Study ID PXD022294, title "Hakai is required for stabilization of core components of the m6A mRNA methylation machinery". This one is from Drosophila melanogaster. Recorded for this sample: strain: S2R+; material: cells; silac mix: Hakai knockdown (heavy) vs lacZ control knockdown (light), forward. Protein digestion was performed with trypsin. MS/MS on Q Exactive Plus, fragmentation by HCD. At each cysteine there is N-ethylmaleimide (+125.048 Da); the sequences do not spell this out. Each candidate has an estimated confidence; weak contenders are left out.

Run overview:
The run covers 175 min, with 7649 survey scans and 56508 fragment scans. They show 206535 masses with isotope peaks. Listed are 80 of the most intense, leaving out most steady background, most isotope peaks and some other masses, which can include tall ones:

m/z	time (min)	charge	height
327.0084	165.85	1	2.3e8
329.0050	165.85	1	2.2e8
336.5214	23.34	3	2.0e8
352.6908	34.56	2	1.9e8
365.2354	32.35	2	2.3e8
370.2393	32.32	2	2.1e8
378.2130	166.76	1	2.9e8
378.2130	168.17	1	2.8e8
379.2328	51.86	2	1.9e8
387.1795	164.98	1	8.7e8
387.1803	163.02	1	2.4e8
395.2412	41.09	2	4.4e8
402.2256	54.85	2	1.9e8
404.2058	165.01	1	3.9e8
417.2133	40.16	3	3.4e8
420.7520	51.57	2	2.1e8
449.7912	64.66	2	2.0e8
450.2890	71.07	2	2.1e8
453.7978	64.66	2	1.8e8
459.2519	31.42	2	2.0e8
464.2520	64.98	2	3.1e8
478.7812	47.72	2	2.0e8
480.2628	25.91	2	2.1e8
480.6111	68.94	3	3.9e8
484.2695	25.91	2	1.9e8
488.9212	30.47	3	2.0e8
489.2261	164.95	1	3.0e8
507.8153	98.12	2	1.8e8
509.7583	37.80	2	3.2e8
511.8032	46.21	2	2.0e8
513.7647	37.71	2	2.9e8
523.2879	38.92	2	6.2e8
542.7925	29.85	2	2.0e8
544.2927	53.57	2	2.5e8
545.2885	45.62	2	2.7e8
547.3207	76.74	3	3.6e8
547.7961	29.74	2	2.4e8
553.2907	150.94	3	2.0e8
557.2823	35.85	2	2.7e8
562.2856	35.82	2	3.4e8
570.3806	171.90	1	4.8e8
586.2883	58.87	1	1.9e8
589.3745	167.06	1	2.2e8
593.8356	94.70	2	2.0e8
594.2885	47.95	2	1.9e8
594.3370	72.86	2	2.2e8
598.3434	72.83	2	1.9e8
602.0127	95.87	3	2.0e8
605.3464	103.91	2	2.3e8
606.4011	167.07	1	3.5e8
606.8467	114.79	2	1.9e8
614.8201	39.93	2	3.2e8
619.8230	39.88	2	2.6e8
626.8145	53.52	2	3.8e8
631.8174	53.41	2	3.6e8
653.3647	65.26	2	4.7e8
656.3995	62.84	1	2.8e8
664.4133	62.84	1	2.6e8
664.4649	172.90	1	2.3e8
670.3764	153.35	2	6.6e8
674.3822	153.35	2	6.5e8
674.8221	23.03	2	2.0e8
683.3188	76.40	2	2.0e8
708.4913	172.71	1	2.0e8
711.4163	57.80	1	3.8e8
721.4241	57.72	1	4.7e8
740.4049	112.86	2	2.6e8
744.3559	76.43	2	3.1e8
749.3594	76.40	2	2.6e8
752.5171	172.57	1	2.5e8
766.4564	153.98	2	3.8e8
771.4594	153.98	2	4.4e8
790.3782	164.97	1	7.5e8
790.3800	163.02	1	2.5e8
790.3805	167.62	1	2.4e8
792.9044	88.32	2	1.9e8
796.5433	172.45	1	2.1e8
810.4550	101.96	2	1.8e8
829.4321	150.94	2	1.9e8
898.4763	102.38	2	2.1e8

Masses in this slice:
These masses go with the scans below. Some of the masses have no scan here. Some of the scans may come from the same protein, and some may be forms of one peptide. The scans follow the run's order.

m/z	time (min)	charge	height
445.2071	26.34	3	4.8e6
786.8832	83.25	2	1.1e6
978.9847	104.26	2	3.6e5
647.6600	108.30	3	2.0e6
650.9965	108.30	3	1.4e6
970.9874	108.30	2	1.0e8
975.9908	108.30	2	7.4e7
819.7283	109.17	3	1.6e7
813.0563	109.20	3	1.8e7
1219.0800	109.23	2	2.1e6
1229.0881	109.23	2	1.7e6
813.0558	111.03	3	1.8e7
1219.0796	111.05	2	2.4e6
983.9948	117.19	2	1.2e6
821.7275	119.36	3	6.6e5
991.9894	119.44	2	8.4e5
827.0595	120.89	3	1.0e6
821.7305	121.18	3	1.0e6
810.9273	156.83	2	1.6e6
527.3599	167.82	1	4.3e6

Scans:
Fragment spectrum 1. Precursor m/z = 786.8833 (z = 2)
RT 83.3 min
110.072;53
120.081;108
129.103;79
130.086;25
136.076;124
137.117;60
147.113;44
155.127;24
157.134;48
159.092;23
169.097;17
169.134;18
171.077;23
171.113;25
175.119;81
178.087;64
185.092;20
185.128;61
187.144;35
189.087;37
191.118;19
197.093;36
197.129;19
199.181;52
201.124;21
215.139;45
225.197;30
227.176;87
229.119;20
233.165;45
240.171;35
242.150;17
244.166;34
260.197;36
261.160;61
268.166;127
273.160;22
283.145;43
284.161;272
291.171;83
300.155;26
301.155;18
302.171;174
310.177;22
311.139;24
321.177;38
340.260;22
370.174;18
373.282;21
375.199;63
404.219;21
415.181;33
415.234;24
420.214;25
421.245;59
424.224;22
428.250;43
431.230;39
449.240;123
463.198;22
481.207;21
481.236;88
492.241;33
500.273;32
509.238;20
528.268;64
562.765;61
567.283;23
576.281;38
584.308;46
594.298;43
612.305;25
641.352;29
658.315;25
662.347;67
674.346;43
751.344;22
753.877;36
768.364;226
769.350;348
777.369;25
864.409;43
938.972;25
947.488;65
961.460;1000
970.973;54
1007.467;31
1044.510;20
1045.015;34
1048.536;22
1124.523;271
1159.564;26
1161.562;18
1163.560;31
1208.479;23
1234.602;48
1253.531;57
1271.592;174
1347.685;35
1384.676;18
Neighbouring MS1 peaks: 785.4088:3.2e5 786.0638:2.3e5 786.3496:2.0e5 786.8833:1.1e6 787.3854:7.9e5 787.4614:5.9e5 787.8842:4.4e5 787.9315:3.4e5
Putative peptide: STIFYPSDAVSTER [0.99]
Protein: transketolase (Tkt, Q9VHN7)
Annotated peaks:
175.119: y1
492.241: y4
662.347: y6
777.369: y7
864.409: y8
961.460: y9
481.236: y9²⁺
1124.523: y10
562.765: y10²⁺
1271.592: y11
1384.676: y12
189.087: b2
302.171: b3
449.240: b4
612.305: b5
171.077: b2-H2O
284.161: b3-H2O
431.230: b4-H2O
594.298: b5-H2O
421.245: a4
584.308: a5
171.113: internal-AV
185.092: internal-PS
187.144: internal-TI-CO
197.129: internal-TI-H2O
215.139: internal-TI
233.165: internal-IF-CO
261.160: internal-IF
283.145: internal-FY-CO
311.139: internal-FY
424.224: internal-IFY
120.081: Imm-F
136.076: Imm-Y

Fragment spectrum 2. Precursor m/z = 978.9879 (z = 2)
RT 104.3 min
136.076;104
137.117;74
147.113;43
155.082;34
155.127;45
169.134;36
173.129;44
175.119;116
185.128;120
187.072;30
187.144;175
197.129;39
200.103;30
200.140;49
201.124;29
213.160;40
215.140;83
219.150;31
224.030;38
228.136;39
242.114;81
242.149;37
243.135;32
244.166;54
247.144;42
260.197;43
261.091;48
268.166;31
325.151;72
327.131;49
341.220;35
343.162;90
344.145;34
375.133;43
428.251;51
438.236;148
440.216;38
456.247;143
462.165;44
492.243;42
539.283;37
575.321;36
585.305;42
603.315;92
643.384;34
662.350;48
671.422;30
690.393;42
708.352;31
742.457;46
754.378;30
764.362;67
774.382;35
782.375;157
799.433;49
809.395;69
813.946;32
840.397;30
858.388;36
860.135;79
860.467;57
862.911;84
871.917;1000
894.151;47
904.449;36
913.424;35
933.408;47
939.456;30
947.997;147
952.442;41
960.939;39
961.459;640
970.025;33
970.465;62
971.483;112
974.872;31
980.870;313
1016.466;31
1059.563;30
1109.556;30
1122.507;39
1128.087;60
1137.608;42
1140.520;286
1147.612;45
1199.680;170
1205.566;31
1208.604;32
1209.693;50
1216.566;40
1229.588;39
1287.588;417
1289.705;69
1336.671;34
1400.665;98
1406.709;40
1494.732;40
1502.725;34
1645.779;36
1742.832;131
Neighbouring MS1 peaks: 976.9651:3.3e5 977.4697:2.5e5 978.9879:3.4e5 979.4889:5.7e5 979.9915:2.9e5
Putative peptide: not identified

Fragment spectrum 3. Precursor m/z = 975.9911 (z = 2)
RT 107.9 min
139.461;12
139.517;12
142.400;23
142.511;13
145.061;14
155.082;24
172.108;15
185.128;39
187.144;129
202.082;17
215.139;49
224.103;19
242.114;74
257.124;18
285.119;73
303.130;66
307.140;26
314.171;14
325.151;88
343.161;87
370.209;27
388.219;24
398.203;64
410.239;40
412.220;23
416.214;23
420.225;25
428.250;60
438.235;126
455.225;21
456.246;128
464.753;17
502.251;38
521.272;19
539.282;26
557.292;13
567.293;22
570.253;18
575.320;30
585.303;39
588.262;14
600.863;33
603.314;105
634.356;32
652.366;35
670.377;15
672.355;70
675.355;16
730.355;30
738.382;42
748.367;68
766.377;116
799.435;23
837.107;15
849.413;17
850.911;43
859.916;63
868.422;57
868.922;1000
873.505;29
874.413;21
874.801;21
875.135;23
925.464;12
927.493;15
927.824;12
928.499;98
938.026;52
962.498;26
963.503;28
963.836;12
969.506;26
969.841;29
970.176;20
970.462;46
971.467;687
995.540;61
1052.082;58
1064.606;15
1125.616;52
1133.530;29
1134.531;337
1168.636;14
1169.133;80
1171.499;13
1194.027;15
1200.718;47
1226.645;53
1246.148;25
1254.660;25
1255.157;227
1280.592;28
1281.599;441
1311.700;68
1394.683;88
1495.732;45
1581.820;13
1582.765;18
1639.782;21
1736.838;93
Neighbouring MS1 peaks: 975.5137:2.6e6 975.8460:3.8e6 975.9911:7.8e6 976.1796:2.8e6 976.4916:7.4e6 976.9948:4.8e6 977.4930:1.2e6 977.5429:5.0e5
Putative peptide: TIPGSTIFYPSDAVSTER[Label:13C(6)15N(4)] [0.99]
Protein: transketolase (Tkt, Q9VHN7)
Annotated peaks:
185.128: y1
314.171: y2
502.251: y4
672.355: y6
874.413: y8
971.467: y9
1134.531: y10
1281.599: y11
1394.683: y12
1495.732: y13
748.367: y13²⁺
1582.765: y14
1639.782: y15
1736.838: y16
868.922: y16²⁺
925.464: y17²⁺
215.139: b2
456.246: b5
557.292: b6
670.377: b7
859.916: y16-H2O²⁺
438.235: b5-H2O
539.282: b6-H2O
652.366: b7-H2O
799.435: b8-H2O
962.498: b9-H2O
187.144: a2
428.250: a5
145.061: internal-GS
155.082: internal-PG
224.103: internal-PGS-H2O
242.114: internal-PGS
343.161: internal-PGST
521.272: internal-IFYP
603.314: internal-PGSTIF
963.503: b9-H2O+i

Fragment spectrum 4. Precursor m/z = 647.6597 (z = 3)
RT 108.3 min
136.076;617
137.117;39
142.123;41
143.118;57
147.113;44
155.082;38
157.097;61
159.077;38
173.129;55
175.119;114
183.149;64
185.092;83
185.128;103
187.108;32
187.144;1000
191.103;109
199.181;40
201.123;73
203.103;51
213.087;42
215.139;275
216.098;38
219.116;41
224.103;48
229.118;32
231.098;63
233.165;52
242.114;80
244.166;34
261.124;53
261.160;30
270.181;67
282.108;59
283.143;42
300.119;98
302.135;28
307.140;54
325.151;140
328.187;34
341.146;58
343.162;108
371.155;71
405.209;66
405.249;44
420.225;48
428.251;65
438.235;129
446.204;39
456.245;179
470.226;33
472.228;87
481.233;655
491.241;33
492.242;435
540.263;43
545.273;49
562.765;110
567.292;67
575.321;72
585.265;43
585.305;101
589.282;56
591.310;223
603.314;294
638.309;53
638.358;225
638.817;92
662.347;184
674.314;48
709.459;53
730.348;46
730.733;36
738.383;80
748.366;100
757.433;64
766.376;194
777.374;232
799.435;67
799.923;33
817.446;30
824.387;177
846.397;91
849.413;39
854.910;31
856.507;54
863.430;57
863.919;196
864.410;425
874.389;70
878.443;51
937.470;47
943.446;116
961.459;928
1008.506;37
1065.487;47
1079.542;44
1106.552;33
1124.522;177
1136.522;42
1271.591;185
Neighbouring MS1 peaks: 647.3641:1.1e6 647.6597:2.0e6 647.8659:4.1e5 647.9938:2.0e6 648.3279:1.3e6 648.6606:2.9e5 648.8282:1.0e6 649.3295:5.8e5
Relative to scan 3, the neutral mass is about 10.01 Da lighter. The peaks in common include scan 3's b2 and b5. Shifted by that mass: that scan's y1 to 175.119, y4 to 492.242, y6 to 662.347, y8 to 864.410, y9 to 961.459.
Putative peptide: TIPGSTIFYPSDAVSTER [0.99]
Protein: transketolase (Tkt, Q9VHN7)
Annotated peaks:
175.119: y1
405.209: y3
492.242: y4
591.310: y5
662.347: y6
777.374: y7
864.410: y8
961.459: y9
481.233: y9²⁺
1124.522: y10
562.765: y10²⁺
1271.591: y11
863.919: y16²⁺
215.139: b2
456.245: b5
817.446: b8
846.397: y8-H2O
943.446: y9-H2O
472.228: y9-H2O²⁺
854.910: y16-H2O²⁺
438.235: b5-H2O
799.435: b8-H2O
187.144: a2
428.251: a5
155.082: internal-PG
157.097: internal-PS-CO
185.092: internal-PS
187.108: internal-VS
203.103: internal-TE-CO
213.087: internal-TE-H2O
224.103: internal-PGS-H2O
231.098: internal-TE
233.165: internal-IF-CO
242.114: internal-PGS
261.124: internal-YP
261.160: internal-IF
282.108: internal-PSD-H2O
300.119: internal-PSD
343.162: internal-PGST
371.155: internal-PSDA
470.226: internal-PSDAV
603.314: internal-PGSTIF
136.076: Imm-Y

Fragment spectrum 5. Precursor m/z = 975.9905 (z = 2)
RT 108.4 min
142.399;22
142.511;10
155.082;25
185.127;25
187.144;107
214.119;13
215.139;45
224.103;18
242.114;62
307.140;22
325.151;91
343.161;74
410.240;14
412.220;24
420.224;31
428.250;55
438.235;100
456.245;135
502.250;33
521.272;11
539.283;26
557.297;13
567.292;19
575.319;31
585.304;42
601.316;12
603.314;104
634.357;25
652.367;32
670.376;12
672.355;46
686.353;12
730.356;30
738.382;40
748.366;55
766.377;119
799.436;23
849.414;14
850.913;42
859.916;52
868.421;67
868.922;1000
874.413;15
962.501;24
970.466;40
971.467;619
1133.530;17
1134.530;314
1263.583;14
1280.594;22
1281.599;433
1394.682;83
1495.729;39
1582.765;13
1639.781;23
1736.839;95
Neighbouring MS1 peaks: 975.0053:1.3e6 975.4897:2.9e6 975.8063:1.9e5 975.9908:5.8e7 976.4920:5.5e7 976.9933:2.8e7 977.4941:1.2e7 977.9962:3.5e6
Same precursor as scan 3 and at about the same time. The peaks in common include scan 3's y11, y12, y13, y13²⁺, y14, y15, y16 and y16²⁺.
Putative peptide: TIPGSTIFYPSDAVSTER[Label:13C(6)15N(4)] [0.99]
Protein: transketolase (Tkt, Q9VHN7)
Annotated peaks:
185.127: y1
502.250: y4
601.316: y5
672.355: y6
874.413: y8
971.467: y9
1134.530: y10
1281.599: y11
1394.682: y12
1495.729: y13
748.366: y13²⁺
1582.765: y14
1639.781: y15
1736.839: y16
868.922: y16²⁺
215.139: b2
456.245: b5
557.297: b6
670.376: b7
1263.583: y11-H2O
859.916: y16-H2O²⁺
438.235: b5-H2O
539.283: b6-H2O
652.367: b7-H2O
799.436: b8-H2O
962.501: b9-H2O
187.144: a2
428.250: a5
155.082: internal-PG
224.103: internal-PGS-H2O
242.114: internal-PGS
343.161: internal-PGST
603.314: internal-PGSTIF

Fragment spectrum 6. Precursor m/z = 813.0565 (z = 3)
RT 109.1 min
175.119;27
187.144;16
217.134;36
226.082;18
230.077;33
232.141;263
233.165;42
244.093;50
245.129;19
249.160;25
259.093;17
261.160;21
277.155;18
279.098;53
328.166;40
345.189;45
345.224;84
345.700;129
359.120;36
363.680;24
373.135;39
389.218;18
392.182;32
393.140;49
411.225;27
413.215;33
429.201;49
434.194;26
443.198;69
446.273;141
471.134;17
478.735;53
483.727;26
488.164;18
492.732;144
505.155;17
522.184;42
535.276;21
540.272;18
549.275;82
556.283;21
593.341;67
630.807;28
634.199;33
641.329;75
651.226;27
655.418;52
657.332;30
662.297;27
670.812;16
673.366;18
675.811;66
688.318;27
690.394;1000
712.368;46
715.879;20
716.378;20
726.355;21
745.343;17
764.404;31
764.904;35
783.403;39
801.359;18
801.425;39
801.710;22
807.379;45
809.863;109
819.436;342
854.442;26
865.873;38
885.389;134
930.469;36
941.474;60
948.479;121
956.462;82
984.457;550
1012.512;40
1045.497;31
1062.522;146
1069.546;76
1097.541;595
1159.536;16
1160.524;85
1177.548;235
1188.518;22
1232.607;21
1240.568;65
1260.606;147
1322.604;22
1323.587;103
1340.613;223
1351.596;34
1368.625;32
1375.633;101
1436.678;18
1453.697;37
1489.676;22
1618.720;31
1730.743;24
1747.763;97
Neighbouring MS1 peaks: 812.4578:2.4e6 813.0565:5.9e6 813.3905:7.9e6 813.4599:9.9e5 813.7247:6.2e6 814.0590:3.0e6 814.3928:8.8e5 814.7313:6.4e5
Putative peptide: TSRPNTCVIYDNEEPFTIGR [0.99]
Protein: transketolase (Tkt, Q9VHN7)
Annotated peaks:
175.119: y1
232.141: y2
345.224: y3
446.273: y4
593.341: y5
690.394: y6
345.700: y6²⁺
819.436: y7
948.479: y8
1062.522: y9
1177.548: y10
1340.613: y11
670.812: y11²⁺
1453.697: y12
345.189: b3
556.283: b5
657.332: b6
885.389: b7
443.198: b7²⁺
984.457: b8
492.732: b8²⁺
1097.541: b9
549.275: b9²⁺
1260.606: b10
630.807: b10²⁺
1375.633: b11
688.318: b11²⁺
1489.676: b12
745.343: b12²⁺
1618.720: b13
809.863: b13²⁺
1747.763: b14
673.366: y6-NH3
801.425: y7-H2O
930.469: y8-H2O
1045.497: y9-NH3
1159.536: y10-H2O
1160.524: y10-NH3
1322.604: y11-H2O
1323.587: y11-NH3
662.297: y11-NH3²⁺
1436.678: y12-NH3
328.166: b3-NH3
434.194: b7-H2O²⁺
483.727: b8-H2O²⁺
540.272: b9-H2O²⁺
1730.743: b14-NH3
865.873: b14-NH3²⁺
956.462: a8
1069.546: a9
1232.607: a10
807.379: precursor-NH3³⁺
217.134: internal-PF-CO
226.082: internal-NE-H2O
230.077: internal-DN
244.093: internal-NE
245.129: internal-PF
249.160: internal-IY-CO
259.093: internal-EE
277.155: internal-IY
279.098: internal-YD
359.120: internal-DNE
373.135: internal-NEE
392.182: internal-IYD
393.140: internal-YDN
488.164: internal-DNEE
522.184: internal-YDNE

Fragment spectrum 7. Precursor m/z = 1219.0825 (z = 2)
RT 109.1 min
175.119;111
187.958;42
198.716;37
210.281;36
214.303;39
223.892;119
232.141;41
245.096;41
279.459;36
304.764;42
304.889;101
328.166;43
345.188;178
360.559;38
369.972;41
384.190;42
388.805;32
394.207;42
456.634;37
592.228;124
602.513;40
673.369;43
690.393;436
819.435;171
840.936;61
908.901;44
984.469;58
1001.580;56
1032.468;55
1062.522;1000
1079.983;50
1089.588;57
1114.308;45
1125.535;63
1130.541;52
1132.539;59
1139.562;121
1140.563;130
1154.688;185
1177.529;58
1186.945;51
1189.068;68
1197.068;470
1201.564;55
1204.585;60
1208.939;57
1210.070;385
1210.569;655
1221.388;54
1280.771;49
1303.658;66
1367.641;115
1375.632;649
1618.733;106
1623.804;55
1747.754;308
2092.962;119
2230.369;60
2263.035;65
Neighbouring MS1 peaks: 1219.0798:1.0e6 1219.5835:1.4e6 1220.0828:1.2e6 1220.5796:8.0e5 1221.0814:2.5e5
Same neutral mass as scan 6, in a different charge state and at about the same time. Recurring here: scan 6's b3, b11, b14, y1, y2, y6, y7 and y9.
Putative peptide: TSRPNTCVIYDNEEPFTIGR [0.90]
Protein: transketolase (Tkt, Q9VHN7)
Annotated peaks:
175.119: y1
232.141: y2
690.393: y6
819.435: y7
1062.522: y9
345.188: b3
1375.632: b11
1747.754: b14
2263.035: b19
673.369: y6-NH3
1210.070: precursor-H2O²⁺
1210.569: precursor-NH3²⁺

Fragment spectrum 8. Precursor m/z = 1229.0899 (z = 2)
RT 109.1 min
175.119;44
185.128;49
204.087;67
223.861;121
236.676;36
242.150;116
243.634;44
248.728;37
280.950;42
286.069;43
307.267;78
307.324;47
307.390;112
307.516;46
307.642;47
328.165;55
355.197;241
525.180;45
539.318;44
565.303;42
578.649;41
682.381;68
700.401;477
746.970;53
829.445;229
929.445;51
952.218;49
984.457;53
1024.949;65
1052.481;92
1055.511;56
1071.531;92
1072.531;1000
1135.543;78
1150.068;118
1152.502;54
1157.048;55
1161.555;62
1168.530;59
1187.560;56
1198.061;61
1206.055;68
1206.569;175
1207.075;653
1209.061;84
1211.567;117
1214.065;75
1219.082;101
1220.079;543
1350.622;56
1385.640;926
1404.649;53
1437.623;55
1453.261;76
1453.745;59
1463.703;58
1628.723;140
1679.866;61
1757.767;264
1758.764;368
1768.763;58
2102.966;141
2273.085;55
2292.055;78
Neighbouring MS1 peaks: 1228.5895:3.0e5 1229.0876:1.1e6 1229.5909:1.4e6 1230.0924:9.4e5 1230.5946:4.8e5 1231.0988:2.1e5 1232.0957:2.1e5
Putative peptide: TSR[Label:13C(6)15N(4)]PNTCVIYDNEEPFTIGR[Label:13C(6)15N(4)] [0.99]
Protein: transketolase (Tkt, Q9VHN7)
Annotated peaks:
185.128: y1
242.150: y2
700.401: y6
829.445: y7
1072.531: y9
1187.560: y10
1350.622: y11
1463.703: y12
355.197: b3
1385.640: b11
1628.723: b13
1757.767: b14
1055.511: y9-NH3
1220.079: precursor-H2O²⁺
1758.764: b14+i

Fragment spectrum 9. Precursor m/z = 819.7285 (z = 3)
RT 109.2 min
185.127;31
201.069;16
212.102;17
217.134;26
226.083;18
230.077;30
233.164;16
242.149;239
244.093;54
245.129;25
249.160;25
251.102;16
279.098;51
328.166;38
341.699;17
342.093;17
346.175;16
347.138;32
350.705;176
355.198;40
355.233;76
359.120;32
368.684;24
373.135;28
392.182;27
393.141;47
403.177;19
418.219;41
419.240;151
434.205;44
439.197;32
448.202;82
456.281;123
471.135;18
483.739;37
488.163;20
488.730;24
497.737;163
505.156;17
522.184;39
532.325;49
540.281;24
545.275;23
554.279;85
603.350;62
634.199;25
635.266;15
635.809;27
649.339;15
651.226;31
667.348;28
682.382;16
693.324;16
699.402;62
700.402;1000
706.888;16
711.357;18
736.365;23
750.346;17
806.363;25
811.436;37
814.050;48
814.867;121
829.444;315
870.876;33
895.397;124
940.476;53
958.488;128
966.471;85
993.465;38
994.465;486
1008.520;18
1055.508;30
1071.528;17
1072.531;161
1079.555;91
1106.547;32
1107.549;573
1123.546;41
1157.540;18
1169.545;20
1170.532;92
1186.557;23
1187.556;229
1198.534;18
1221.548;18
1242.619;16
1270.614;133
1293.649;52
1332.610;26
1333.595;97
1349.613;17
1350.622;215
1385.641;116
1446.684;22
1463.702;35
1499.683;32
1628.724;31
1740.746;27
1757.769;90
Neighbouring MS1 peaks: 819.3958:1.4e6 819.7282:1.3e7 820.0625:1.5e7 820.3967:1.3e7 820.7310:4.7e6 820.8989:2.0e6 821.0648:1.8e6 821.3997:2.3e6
The same neutral mass as scan 8, in a different charge state and at about the same time. Shared peaks include that scan's y1, y2, y6, y7, y9, y10, y11 and y12.
Putative peptide: TSR[Label:13C(6)15N(4)]PNTCVIYDNEEPFTIGR[Label:13C(6)15N(4)] [0.99]
Protein: transketolase (Tkt, Q9VHN7)
Annotated peaks:
185.127: y1
242.149: y2
355.233: y3
456.281: y4
603.350: y5
700.402: y6
350.705: y6²⁺
829.444: y7
958.488: y8
1072.531: y9
1187.556: y10
1350.622: y11
1463.702: y12
355.198: b3
895.397: b7
448.202: b7²⁺
994.465: b8
497.737: b8²⁺
1107.549: b9
554.279: b9²⁺
1270.614: b10
635.809: b10²⁺
1385.641: b11
693.324: b11²⁺
1499.683: b12
750.346: b12²⁺
1628.724: b13
814.867: b13²⁺
1757.769: b14
341.699: y6-H2O²⁺
811.436: y7-H2O
940.476: y8-H2O
1055.508: y9-NH3
1169.545: y10-H2O
1170.532: y10-NH3
1332.610: y11-H2O
1333.595: y11-NH3
1446.684: y12-NH3
439.197: b7-H2O²⁺
488.730: b8-H2O²⁺
545.275: b9-H2O²⁺
1740.746: b14-NH3
870.876: b14-NH3²⁺
966.471: a8
1079.555: a9
1242.619: a10
814.050: precursor-NH3³⁺
212.102: internal-PN
217.134: internal-PF-CO
226.083: internal-NE-H2O
230.077: internal-DN
244.093: internal-NE
245.129: internal-PF
251.102: internal-YD-CO
279.098: internal-YD
328.166: internal-PFT-H2O
346.175: internal-PFT
359.120: internal-DNE
373.135: internal-NEE
392.182: internal-IYD
393.141: internal-YDN
488.163: internal-DNEE
522.184: internal-YDNE

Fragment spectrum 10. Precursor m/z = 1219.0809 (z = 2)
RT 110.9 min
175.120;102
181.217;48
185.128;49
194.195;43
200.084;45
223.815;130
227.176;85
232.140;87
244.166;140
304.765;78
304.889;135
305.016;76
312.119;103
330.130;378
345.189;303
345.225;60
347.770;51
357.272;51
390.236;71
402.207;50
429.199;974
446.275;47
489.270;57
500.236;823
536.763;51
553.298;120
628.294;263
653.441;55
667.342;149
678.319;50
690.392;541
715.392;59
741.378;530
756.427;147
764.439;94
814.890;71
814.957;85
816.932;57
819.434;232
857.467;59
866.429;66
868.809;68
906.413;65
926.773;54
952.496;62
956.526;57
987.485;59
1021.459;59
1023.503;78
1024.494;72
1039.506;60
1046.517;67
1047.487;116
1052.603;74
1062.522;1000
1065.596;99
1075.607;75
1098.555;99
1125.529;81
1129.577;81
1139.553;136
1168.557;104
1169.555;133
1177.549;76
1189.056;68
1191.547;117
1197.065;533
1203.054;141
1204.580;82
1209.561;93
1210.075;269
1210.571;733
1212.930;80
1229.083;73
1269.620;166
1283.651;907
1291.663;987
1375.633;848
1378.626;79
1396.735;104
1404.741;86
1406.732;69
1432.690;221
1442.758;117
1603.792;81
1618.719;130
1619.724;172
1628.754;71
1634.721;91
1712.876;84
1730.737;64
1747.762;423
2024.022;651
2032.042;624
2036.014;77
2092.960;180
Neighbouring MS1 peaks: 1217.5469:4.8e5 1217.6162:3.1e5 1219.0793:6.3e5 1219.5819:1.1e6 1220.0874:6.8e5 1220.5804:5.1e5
Same neutral mass as scan 6, in a different charge state, but 2 min later. Recurring here: that scan's y1, y2, y3, y4, y6, y7, y9 and y10.
Putative peptide: TSRPNTCVIYDNEEPFTIGR [0.99]
Protein: transketolase (Tkt, Q9VHN7)
Annotated peaks:
175.120: y1
232.140: y2
345.225: y3
446.275: y4
690.392: y6
819.434: y7
1062.522: y9
1177.549: y10
1168.557: y19²⁺
345.189: b3
1375.633: b11
1618.719: b13
1747.762: b14
1730.737: b14-NH3
1210.075: precursor-H2O²⁺
1210.571: precursor-NH3²⁺
1619.724: b13+i

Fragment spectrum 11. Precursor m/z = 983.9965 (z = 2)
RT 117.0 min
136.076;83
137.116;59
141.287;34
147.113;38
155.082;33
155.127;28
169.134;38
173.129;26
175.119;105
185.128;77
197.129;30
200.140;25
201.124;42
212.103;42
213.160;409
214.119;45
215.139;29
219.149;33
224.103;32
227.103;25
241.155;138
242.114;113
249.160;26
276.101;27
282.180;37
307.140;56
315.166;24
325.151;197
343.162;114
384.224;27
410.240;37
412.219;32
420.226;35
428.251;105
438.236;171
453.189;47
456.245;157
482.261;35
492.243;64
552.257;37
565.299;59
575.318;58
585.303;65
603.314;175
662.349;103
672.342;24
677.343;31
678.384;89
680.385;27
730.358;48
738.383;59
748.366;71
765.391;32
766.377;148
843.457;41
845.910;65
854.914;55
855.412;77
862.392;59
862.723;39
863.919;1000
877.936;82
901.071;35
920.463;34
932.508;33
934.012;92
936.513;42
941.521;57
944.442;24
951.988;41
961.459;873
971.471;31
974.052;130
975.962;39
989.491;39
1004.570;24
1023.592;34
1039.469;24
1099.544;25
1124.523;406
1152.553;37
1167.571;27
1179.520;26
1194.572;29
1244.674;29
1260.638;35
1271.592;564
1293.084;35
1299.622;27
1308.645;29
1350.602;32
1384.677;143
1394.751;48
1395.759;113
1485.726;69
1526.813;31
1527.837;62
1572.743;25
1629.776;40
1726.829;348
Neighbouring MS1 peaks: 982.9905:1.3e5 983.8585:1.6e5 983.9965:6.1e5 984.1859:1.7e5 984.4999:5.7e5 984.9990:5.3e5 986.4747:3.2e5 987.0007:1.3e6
Against scan 4, the neutral mass is about 26.02 Da heavier. The peaks in common include scan 4's y1, y4, y6, y9, y10, y11 and y16²⁺. Moved by the same mass: that scan's b2 to 241.155, b5 to 482.261, b8 to 843.457.
Putative peptide: [Delta:H(2)C(2)]-TIPGSTIFYPSDAVSTER [0.80]
Protein: transketolase (Tkt, Q9VHN7), if the peptide is right
Annotated peaks:
175.119: y1
492.243: y4
662.349: y6
961.459: y9
1124.523: y10
1271.592: y11
1384.677: y12
1485.726: y13
1572.743: y14
1629.776: y15
1726.829: y16
863.919: y16²⁺
920.463: y17²⁺
241.155: b2
482.261: b5
843.457: b8
854.914: y16-H2O²⁺
855.412: y16-NH3²⁺
565.299: b6-H2O
678.384: b7-H2O
213.160: a2
155.082: internal-PG
197.129: internal-TI-H2O
215.139: internal-TI
224.103: internal-PGS-H2O
242.114: internal-PGS
343.162: internal-PGST
456.245: internal-PGSTI
603.314: internal-PGSTIF
136.076: Imm-Y

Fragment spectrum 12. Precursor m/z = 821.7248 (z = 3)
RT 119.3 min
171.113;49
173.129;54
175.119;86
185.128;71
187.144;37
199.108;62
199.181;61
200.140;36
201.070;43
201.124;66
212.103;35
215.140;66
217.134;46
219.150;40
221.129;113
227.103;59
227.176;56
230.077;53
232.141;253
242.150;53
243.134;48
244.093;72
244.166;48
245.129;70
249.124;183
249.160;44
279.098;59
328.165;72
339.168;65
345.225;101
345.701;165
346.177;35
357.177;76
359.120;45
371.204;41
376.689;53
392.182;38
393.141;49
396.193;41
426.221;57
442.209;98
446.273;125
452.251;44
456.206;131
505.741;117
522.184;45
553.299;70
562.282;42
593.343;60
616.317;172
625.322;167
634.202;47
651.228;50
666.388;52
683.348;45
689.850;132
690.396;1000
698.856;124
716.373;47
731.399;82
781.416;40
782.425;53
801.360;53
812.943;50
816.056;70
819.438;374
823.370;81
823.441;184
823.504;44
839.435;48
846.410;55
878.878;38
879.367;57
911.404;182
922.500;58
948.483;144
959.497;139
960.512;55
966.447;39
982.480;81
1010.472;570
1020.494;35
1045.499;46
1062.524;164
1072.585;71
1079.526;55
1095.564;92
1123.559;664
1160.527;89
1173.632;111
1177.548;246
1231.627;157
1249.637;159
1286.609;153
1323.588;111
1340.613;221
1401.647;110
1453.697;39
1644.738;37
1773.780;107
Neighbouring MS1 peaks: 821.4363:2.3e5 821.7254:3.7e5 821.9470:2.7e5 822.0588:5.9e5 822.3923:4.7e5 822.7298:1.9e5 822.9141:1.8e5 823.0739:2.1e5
Against scan 7, the neutral mass is about 26.00 Da heavier. The peaks in common include scan 7's y1, y2, y6, y7 and y9. Moved by the same mass: scan 7's b11 to 1401.647, b14 to 1773.780.
Putative peptide: [Delta:H(2)C(2)]-TSRPNTCVIYDNEEPFTIGR [0.60]
Protein: transketolase (Tkt, Q9VHN7), if the peptide is right
Annotated peaks:
175.119: y1
232.141: y2
345.225: y3
446.273: y4
593.343: y5
690.396: y6
345.701: y6²⁺
819.438: y7
948.483: y8
1062.524: y9
1177.548: y10
1340.613: y11
1453.697: y12
371.204: b3
683.348: b6
911.404: b7
456.206: b7²⁺
1010.472: b8
505.741: b8²⁺
1123.559: b9
562.282: b9²⁺
1401.647: b11
1644.738: b13
1773.780: b14
1045.499: y9-NH3
1160.527: y10-NH3
1323.588: y11-NH3
878.878: b14-NH3²⁺
982.480: a8
1095.564: a9
816.056: precursor-NH3³⁺
171.113: internal-IG
187.144: internal-TI-CO
199.108: internal-EP-CO
212.103: internal-PN
215.140: internal-TI
217.134: internal-PF-CO
221.129: internal-FT-CO
227.103: internal-EP
230.077: internal-DN
244.093: internal-NE
245.129: internal-PF
249.124: internal-FT
279.098: internal-YD
328.165: internal-PFT-H2O
346.177: internal-PFT
359.120: internal-DNE
392.182: internal-IYD
393.141: internal-YDN
522.184: internal-YDNE

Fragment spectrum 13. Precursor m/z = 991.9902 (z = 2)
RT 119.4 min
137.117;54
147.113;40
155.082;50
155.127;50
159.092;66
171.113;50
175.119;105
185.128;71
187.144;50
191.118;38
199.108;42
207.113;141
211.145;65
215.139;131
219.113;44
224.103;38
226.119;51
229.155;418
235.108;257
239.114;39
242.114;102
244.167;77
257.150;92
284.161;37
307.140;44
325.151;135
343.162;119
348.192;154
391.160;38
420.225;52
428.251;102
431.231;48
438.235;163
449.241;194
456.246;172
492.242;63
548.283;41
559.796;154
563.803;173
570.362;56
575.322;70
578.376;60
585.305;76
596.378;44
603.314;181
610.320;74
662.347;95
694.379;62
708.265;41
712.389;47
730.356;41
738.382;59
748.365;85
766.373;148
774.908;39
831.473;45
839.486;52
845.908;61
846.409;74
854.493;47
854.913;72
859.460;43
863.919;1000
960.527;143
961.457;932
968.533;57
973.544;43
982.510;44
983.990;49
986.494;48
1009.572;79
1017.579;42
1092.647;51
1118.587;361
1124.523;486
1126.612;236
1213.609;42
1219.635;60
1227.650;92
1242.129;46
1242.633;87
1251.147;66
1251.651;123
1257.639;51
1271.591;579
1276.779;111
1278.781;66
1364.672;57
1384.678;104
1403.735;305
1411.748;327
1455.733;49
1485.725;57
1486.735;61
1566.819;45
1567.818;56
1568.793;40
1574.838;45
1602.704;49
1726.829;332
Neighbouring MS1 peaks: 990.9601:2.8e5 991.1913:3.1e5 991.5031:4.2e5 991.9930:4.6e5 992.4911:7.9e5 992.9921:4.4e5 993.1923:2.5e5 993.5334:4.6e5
Relative to scan 4, the neutral mass is about 42.01 Da heavier. The peaks in common include that scan's y1, y4, y6, y9, y10, y11 and y16²⁺. Moved by the same mass: scan 4's b2 to 257.150, b8 to 859.460.
Putative peptide: [Acetyl]-TIPGSTIFYPSDAVSTER [0.80]
Protein: transketolase (Tkt, Q9VHN7), if the peptide is right
Annotated peaks:
175.119: y1
492.242: y4
662.347: y6
961.457: y9
1124.523: y10
1271.591: y11
1384.678: y12
1485.725: y13
1726.829: y16
863.919: y16²⁺
257.150: b2
712.389: b7
859.460: b8
854.913: y16-H2O²⁺
694.379: b7-H2O
229.155: a2
224.103: internal-PGS-H2O
242.114: internal-PGS
343.162: internal-PGST
449.241: internal-STIF
456.246: internal-PGSTI
603.314: internal-PGSTIF
1486.735: y13+i

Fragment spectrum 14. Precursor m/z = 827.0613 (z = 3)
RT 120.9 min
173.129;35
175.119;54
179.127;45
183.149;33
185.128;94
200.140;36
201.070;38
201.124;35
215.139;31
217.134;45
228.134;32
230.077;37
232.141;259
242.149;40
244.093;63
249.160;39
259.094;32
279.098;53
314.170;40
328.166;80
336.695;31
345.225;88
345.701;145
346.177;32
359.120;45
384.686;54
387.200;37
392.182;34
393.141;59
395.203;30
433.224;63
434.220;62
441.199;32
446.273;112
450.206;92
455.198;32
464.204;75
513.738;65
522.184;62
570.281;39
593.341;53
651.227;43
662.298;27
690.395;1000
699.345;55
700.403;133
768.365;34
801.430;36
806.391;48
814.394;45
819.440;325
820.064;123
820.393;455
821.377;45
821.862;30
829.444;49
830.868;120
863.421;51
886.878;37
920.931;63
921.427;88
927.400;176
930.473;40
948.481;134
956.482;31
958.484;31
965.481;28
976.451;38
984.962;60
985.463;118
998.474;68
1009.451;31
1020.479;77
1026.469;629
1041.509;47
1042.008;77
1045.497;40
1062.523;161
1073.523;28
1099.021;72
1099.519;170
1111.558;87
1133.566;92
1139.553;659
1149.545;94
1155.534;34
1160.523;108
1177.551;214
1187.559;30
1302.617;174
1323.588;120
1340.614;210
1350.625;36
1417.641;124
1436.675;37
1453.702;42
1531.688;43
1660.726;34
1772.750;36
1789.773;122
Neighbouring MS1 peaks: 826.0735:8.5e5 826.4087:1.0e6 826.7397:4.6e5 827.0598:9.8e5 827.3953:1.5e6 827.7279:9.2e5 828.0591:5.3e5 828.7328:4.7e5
Relative to scan 7, this peptide measures about 42.01 Da heavier. Shared peaks include scan 7's y1, y2, y6, y7 and y9. Shifted by that mass: scan 7's b3 to 387.200, b11 to 1417.641, b14 to 1789.773.
Putative peptide: [Acetyl]-TSRPNTCVIYDNEEPFTIGR [0.70]
Protein: transketolase (Tkt, Q9VHN7), if the peptide is right
Annotated peaks:
175.119: y1
232.141: y2
345.225: y3
446.273: y4
593.341: y5
690.395: y6
345.701: y6²⁺
819.440: y7
948.481: y8
1062.523: y9
1177.551: y10
1340.614: y11
1453.702: y12
387.200: b3
699.345: b6
927.400: b7
464.204: b7²⁺
1026.469: b8
513.738: b8²⁺
1139.553: b9
570.281: b9²⁺
1302.617: b10
1417.641: b11
1531.688: b12
1660.726: b13
830.868: b13²⁺
1789.773: b14
336.695: y6-H2O²⁺
801.430: y7-H2O
930.473: y8-H2O
1045.497: y9-NH3
1160.523: y10-NH3
1323.588: y11-NH3
662.298: y11-NH3²⁺
1436.675: y12-NH3
455.198: b7-H2O²⁺
1009.451: b8-NH3
821.862: b13-H2O²⁺
1772.750: b14-NH3
886.878: b14-NH3²⁺
998.474: a8
1111.558: a9
821.377: precursor-NH3³⁺
215.139: internal-TI
230.077: internal-DN
244.093: internal-NE
259.094: internal-EE
279.098: internal-YD
328.166: internal-PFT-H2O
346.177: internal-PFT
359.120: internal-DNE
392.182: internal-IYD
393.141: internal-YDN
522.184: internal-YDNE

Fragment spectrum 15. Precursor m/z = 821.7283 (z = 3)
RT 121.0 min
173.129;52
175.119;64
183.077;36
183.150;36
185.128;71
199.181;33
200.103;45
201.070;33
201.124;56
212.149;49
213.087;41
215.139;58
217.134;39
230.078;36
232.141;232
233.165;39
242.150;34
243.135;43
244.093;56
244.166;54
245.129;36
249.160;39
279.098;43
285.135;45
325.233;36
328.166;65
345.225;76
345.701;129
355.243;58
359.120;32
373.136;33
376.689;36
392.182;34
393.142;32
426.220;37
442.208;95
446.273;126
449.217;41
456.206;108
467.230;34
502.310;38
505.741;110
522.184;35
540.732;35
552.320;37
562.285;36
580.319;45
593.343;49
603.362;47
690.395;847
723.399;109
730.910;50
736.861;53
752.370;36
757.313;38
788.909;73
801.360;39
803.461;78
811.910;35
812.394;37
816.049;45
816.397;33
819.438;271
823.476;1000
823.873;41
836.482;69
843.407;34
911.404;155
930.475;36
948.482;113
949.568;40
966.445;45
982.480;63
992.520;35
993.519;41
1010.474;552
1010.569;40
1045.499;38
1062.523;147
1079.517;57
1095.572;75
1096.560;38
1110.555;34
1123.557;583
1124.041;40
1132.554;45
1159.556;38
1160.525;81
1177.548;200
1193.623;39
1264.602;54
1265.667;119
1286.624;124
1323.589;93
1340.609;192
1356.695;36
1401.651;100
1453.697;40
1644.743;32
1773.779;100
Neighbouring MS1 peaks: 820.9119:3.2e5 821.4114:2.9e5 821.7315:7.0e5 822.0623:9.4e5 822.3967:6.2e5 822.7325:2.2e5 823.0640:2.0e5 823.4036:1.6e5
Putative peptide: [Delta:H(2)C(2)]-TSRPNTCVIYDNEEPFTIGR [0.45]
Protein: transketolase (Tkt, Q9VHN7), if the peptide is right
Annotated peaks:
175.119: y1
232.141: y2
345.225: y3
446.273: y4
593.343: y5
690.395: y6
345.701: y6²⁺
819.438: y7
948.482: y8
1062.523: y9
1177.548: y10
1340.609: y11
1453.697: y12
911.404: b7
456.206: b7²⁺
1010.474: b8
505.741: b8²⁺
1123.557: b9
562.285: b9²⁺
1286.624: b10
1401.651: b11
1644.743: b13
1773.779: b14
930.475: y8-H2O
1045.499: y9-NH3
1160.525: y10-NH3
1323.589: y11-NH3
982.480: a8
816.049: precursor-NH3³⁺
215.139: internal-TI
217.134: internal-PF-CO
230.078: internal-DN
244.093: internal-NE
245.129: internal-PF
279.098: internal-YD
359.120: internal-DNE
373.136: internal-NEE
392.182: internal-IYD
393.142: internal-YDN
522.184: internal-YDNE

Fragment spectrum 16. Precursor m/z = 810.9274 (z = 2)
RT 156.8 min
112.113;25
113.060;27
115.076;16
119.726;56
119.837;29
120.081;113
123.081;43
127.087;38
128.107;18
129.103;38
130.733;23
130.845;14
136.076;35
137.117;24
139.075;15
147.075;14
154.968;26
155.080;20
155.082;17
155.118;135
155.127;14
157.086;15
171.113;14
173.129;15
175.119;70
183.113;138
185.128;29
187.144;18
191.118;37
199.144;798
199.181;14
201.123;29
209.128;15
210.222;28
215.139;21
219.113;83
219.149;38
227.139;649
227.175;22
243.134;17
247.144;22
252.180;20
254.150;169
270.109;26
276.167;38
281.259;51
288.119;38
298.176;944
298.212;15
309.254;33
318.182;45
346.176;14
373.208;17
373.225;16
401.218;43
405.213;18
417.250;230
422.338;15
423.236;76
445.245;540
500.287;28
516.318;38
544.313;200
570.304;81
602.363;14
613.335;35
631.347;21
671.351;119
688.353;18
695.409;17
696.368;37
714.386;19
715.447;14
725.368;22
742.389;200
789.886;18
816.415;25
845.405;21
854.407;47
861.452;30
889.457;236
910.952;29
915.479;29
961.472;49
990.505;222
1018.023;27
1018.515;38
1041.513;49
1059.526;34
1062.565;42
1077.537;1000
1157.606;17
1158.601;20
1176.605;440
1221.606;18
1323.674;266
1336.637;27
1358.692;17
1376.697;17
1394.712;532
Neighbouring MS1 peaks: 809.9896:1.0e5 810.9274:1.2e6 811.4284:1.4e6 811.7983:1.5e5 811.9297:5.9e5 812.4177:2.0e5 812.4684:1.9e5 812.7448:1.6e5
Putative peptide: [Delta:H(2)C(2)]-TVAFVSTFATFFTR [0.85]
Protein: transketolase (Tkt, Q9VHN7)
Annotated peaks:
175.119: y1
276.167: y2
423.236: y3
570.304: y4
671.351: y5
742.389: y6
889.457: y7
990.505: y8
1077.537: y9
1176.605: y10
1323.674: y11
1394.712: y12
227.139: b2
298.176: b3
445.245: b4
544.313: b5
631.347: b6
725.368: y6-NH3
1059.526: y9-H2O
1158.601: y10-H2O
1376.697: y12-H2O
209.128: b2-H2O
613.335: b6-H2O
714.386: b7-H2O
861.452: b8-H2O
199.144: a2
417.250: a4
516.318: a5
171.113: internal-VA
191.118: internal-AF-CO
219.113: internal-AF
219.149: internal-FV-CO
247.144: internal-FV
318.182: internal-VAF
405.213: internal-AFVS
120.081: Imm-F

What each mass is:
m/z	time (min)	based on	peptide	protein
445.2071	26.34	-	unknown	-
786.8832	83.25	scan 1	STIFYPSDAVSTER	Tkt
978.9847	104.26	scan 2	unknown	-
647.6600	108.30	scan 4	TIPGSTIFYPSDAVSTER	Tkt
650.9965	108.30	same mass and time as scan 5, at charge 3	TIPGSTIFYPSDAVSTER[Label:13C(6)15N(4)]	Tkt
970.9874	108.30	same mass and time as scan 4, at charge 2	TIPGSTIFYPSDAVSTER	Tkt
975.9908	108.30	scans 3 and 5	TIPGSTIFYPSDAVSTER[Label:13C(6)15N(4)]	Tkt
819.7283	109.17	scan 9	TSR[Label:13C(6)15N(4)]PNTCVIYDNEEPFTIGR[Label:13C(6)15N(4)]	Tkt
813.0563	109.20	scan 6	TSRPNTCVIYDNEEPFTIGR	Tkt
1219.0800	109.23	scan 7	TSRPNTCVIYDNEEPFTIGR	Tkt
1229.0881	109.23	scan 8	TSR[Label:13C(6)15N(4)]PNTCVIYDNEEPFTIGR[Label:13C(6)15N(4)]	Tkt
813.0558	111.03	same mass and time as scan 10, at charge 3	TSRPNTCVIYDNEEPFTIGR	Tkt
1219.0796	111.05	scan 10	TSRPNTCVIYDNEEPFTIGR	Tkt
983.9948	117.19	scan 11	[Delta:H(2)C(2)]-TIPGSTIFYPSDAVSTER (uncertain)	Tkt, if the peptide is right
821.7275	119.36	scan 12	[Delta:H(2)C(2)]-TSRPNTCVIYDNEEPFTIGR (uncertain)	Tkt, if the peptide is right
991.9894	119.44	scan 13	[Acetyl]-TIPGSTIFYPSDAVSTER (uncertain)	Tkt, if the peptide is right
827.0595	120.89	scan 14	[Acetyl]-TSRPNTCVIYDNEEPFTIGR (uncertain)	Tkt, if the peptide is right
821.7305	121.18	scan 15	[Delta:H(2)C(2)]-TSRPNTCVIYDNEEPFTIGR (only a guess)	Tkt, if the peptide is right
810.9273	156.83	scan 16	[Delta:H(2)C(2)]-TVAFVSTFATFFTR	Tkt
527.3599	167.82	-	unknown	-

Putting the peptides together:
- Scans 1, 3, 4, 5, 6, 7, 8, 9, 10 and 16: 4 peptides of transketolase (Tkt, Q9VHN7). These scans cover residues 386-399, 443-460 and 476-495 of its 626 residues. Scans 11, 12, 13, 14 and 15 may belong here too.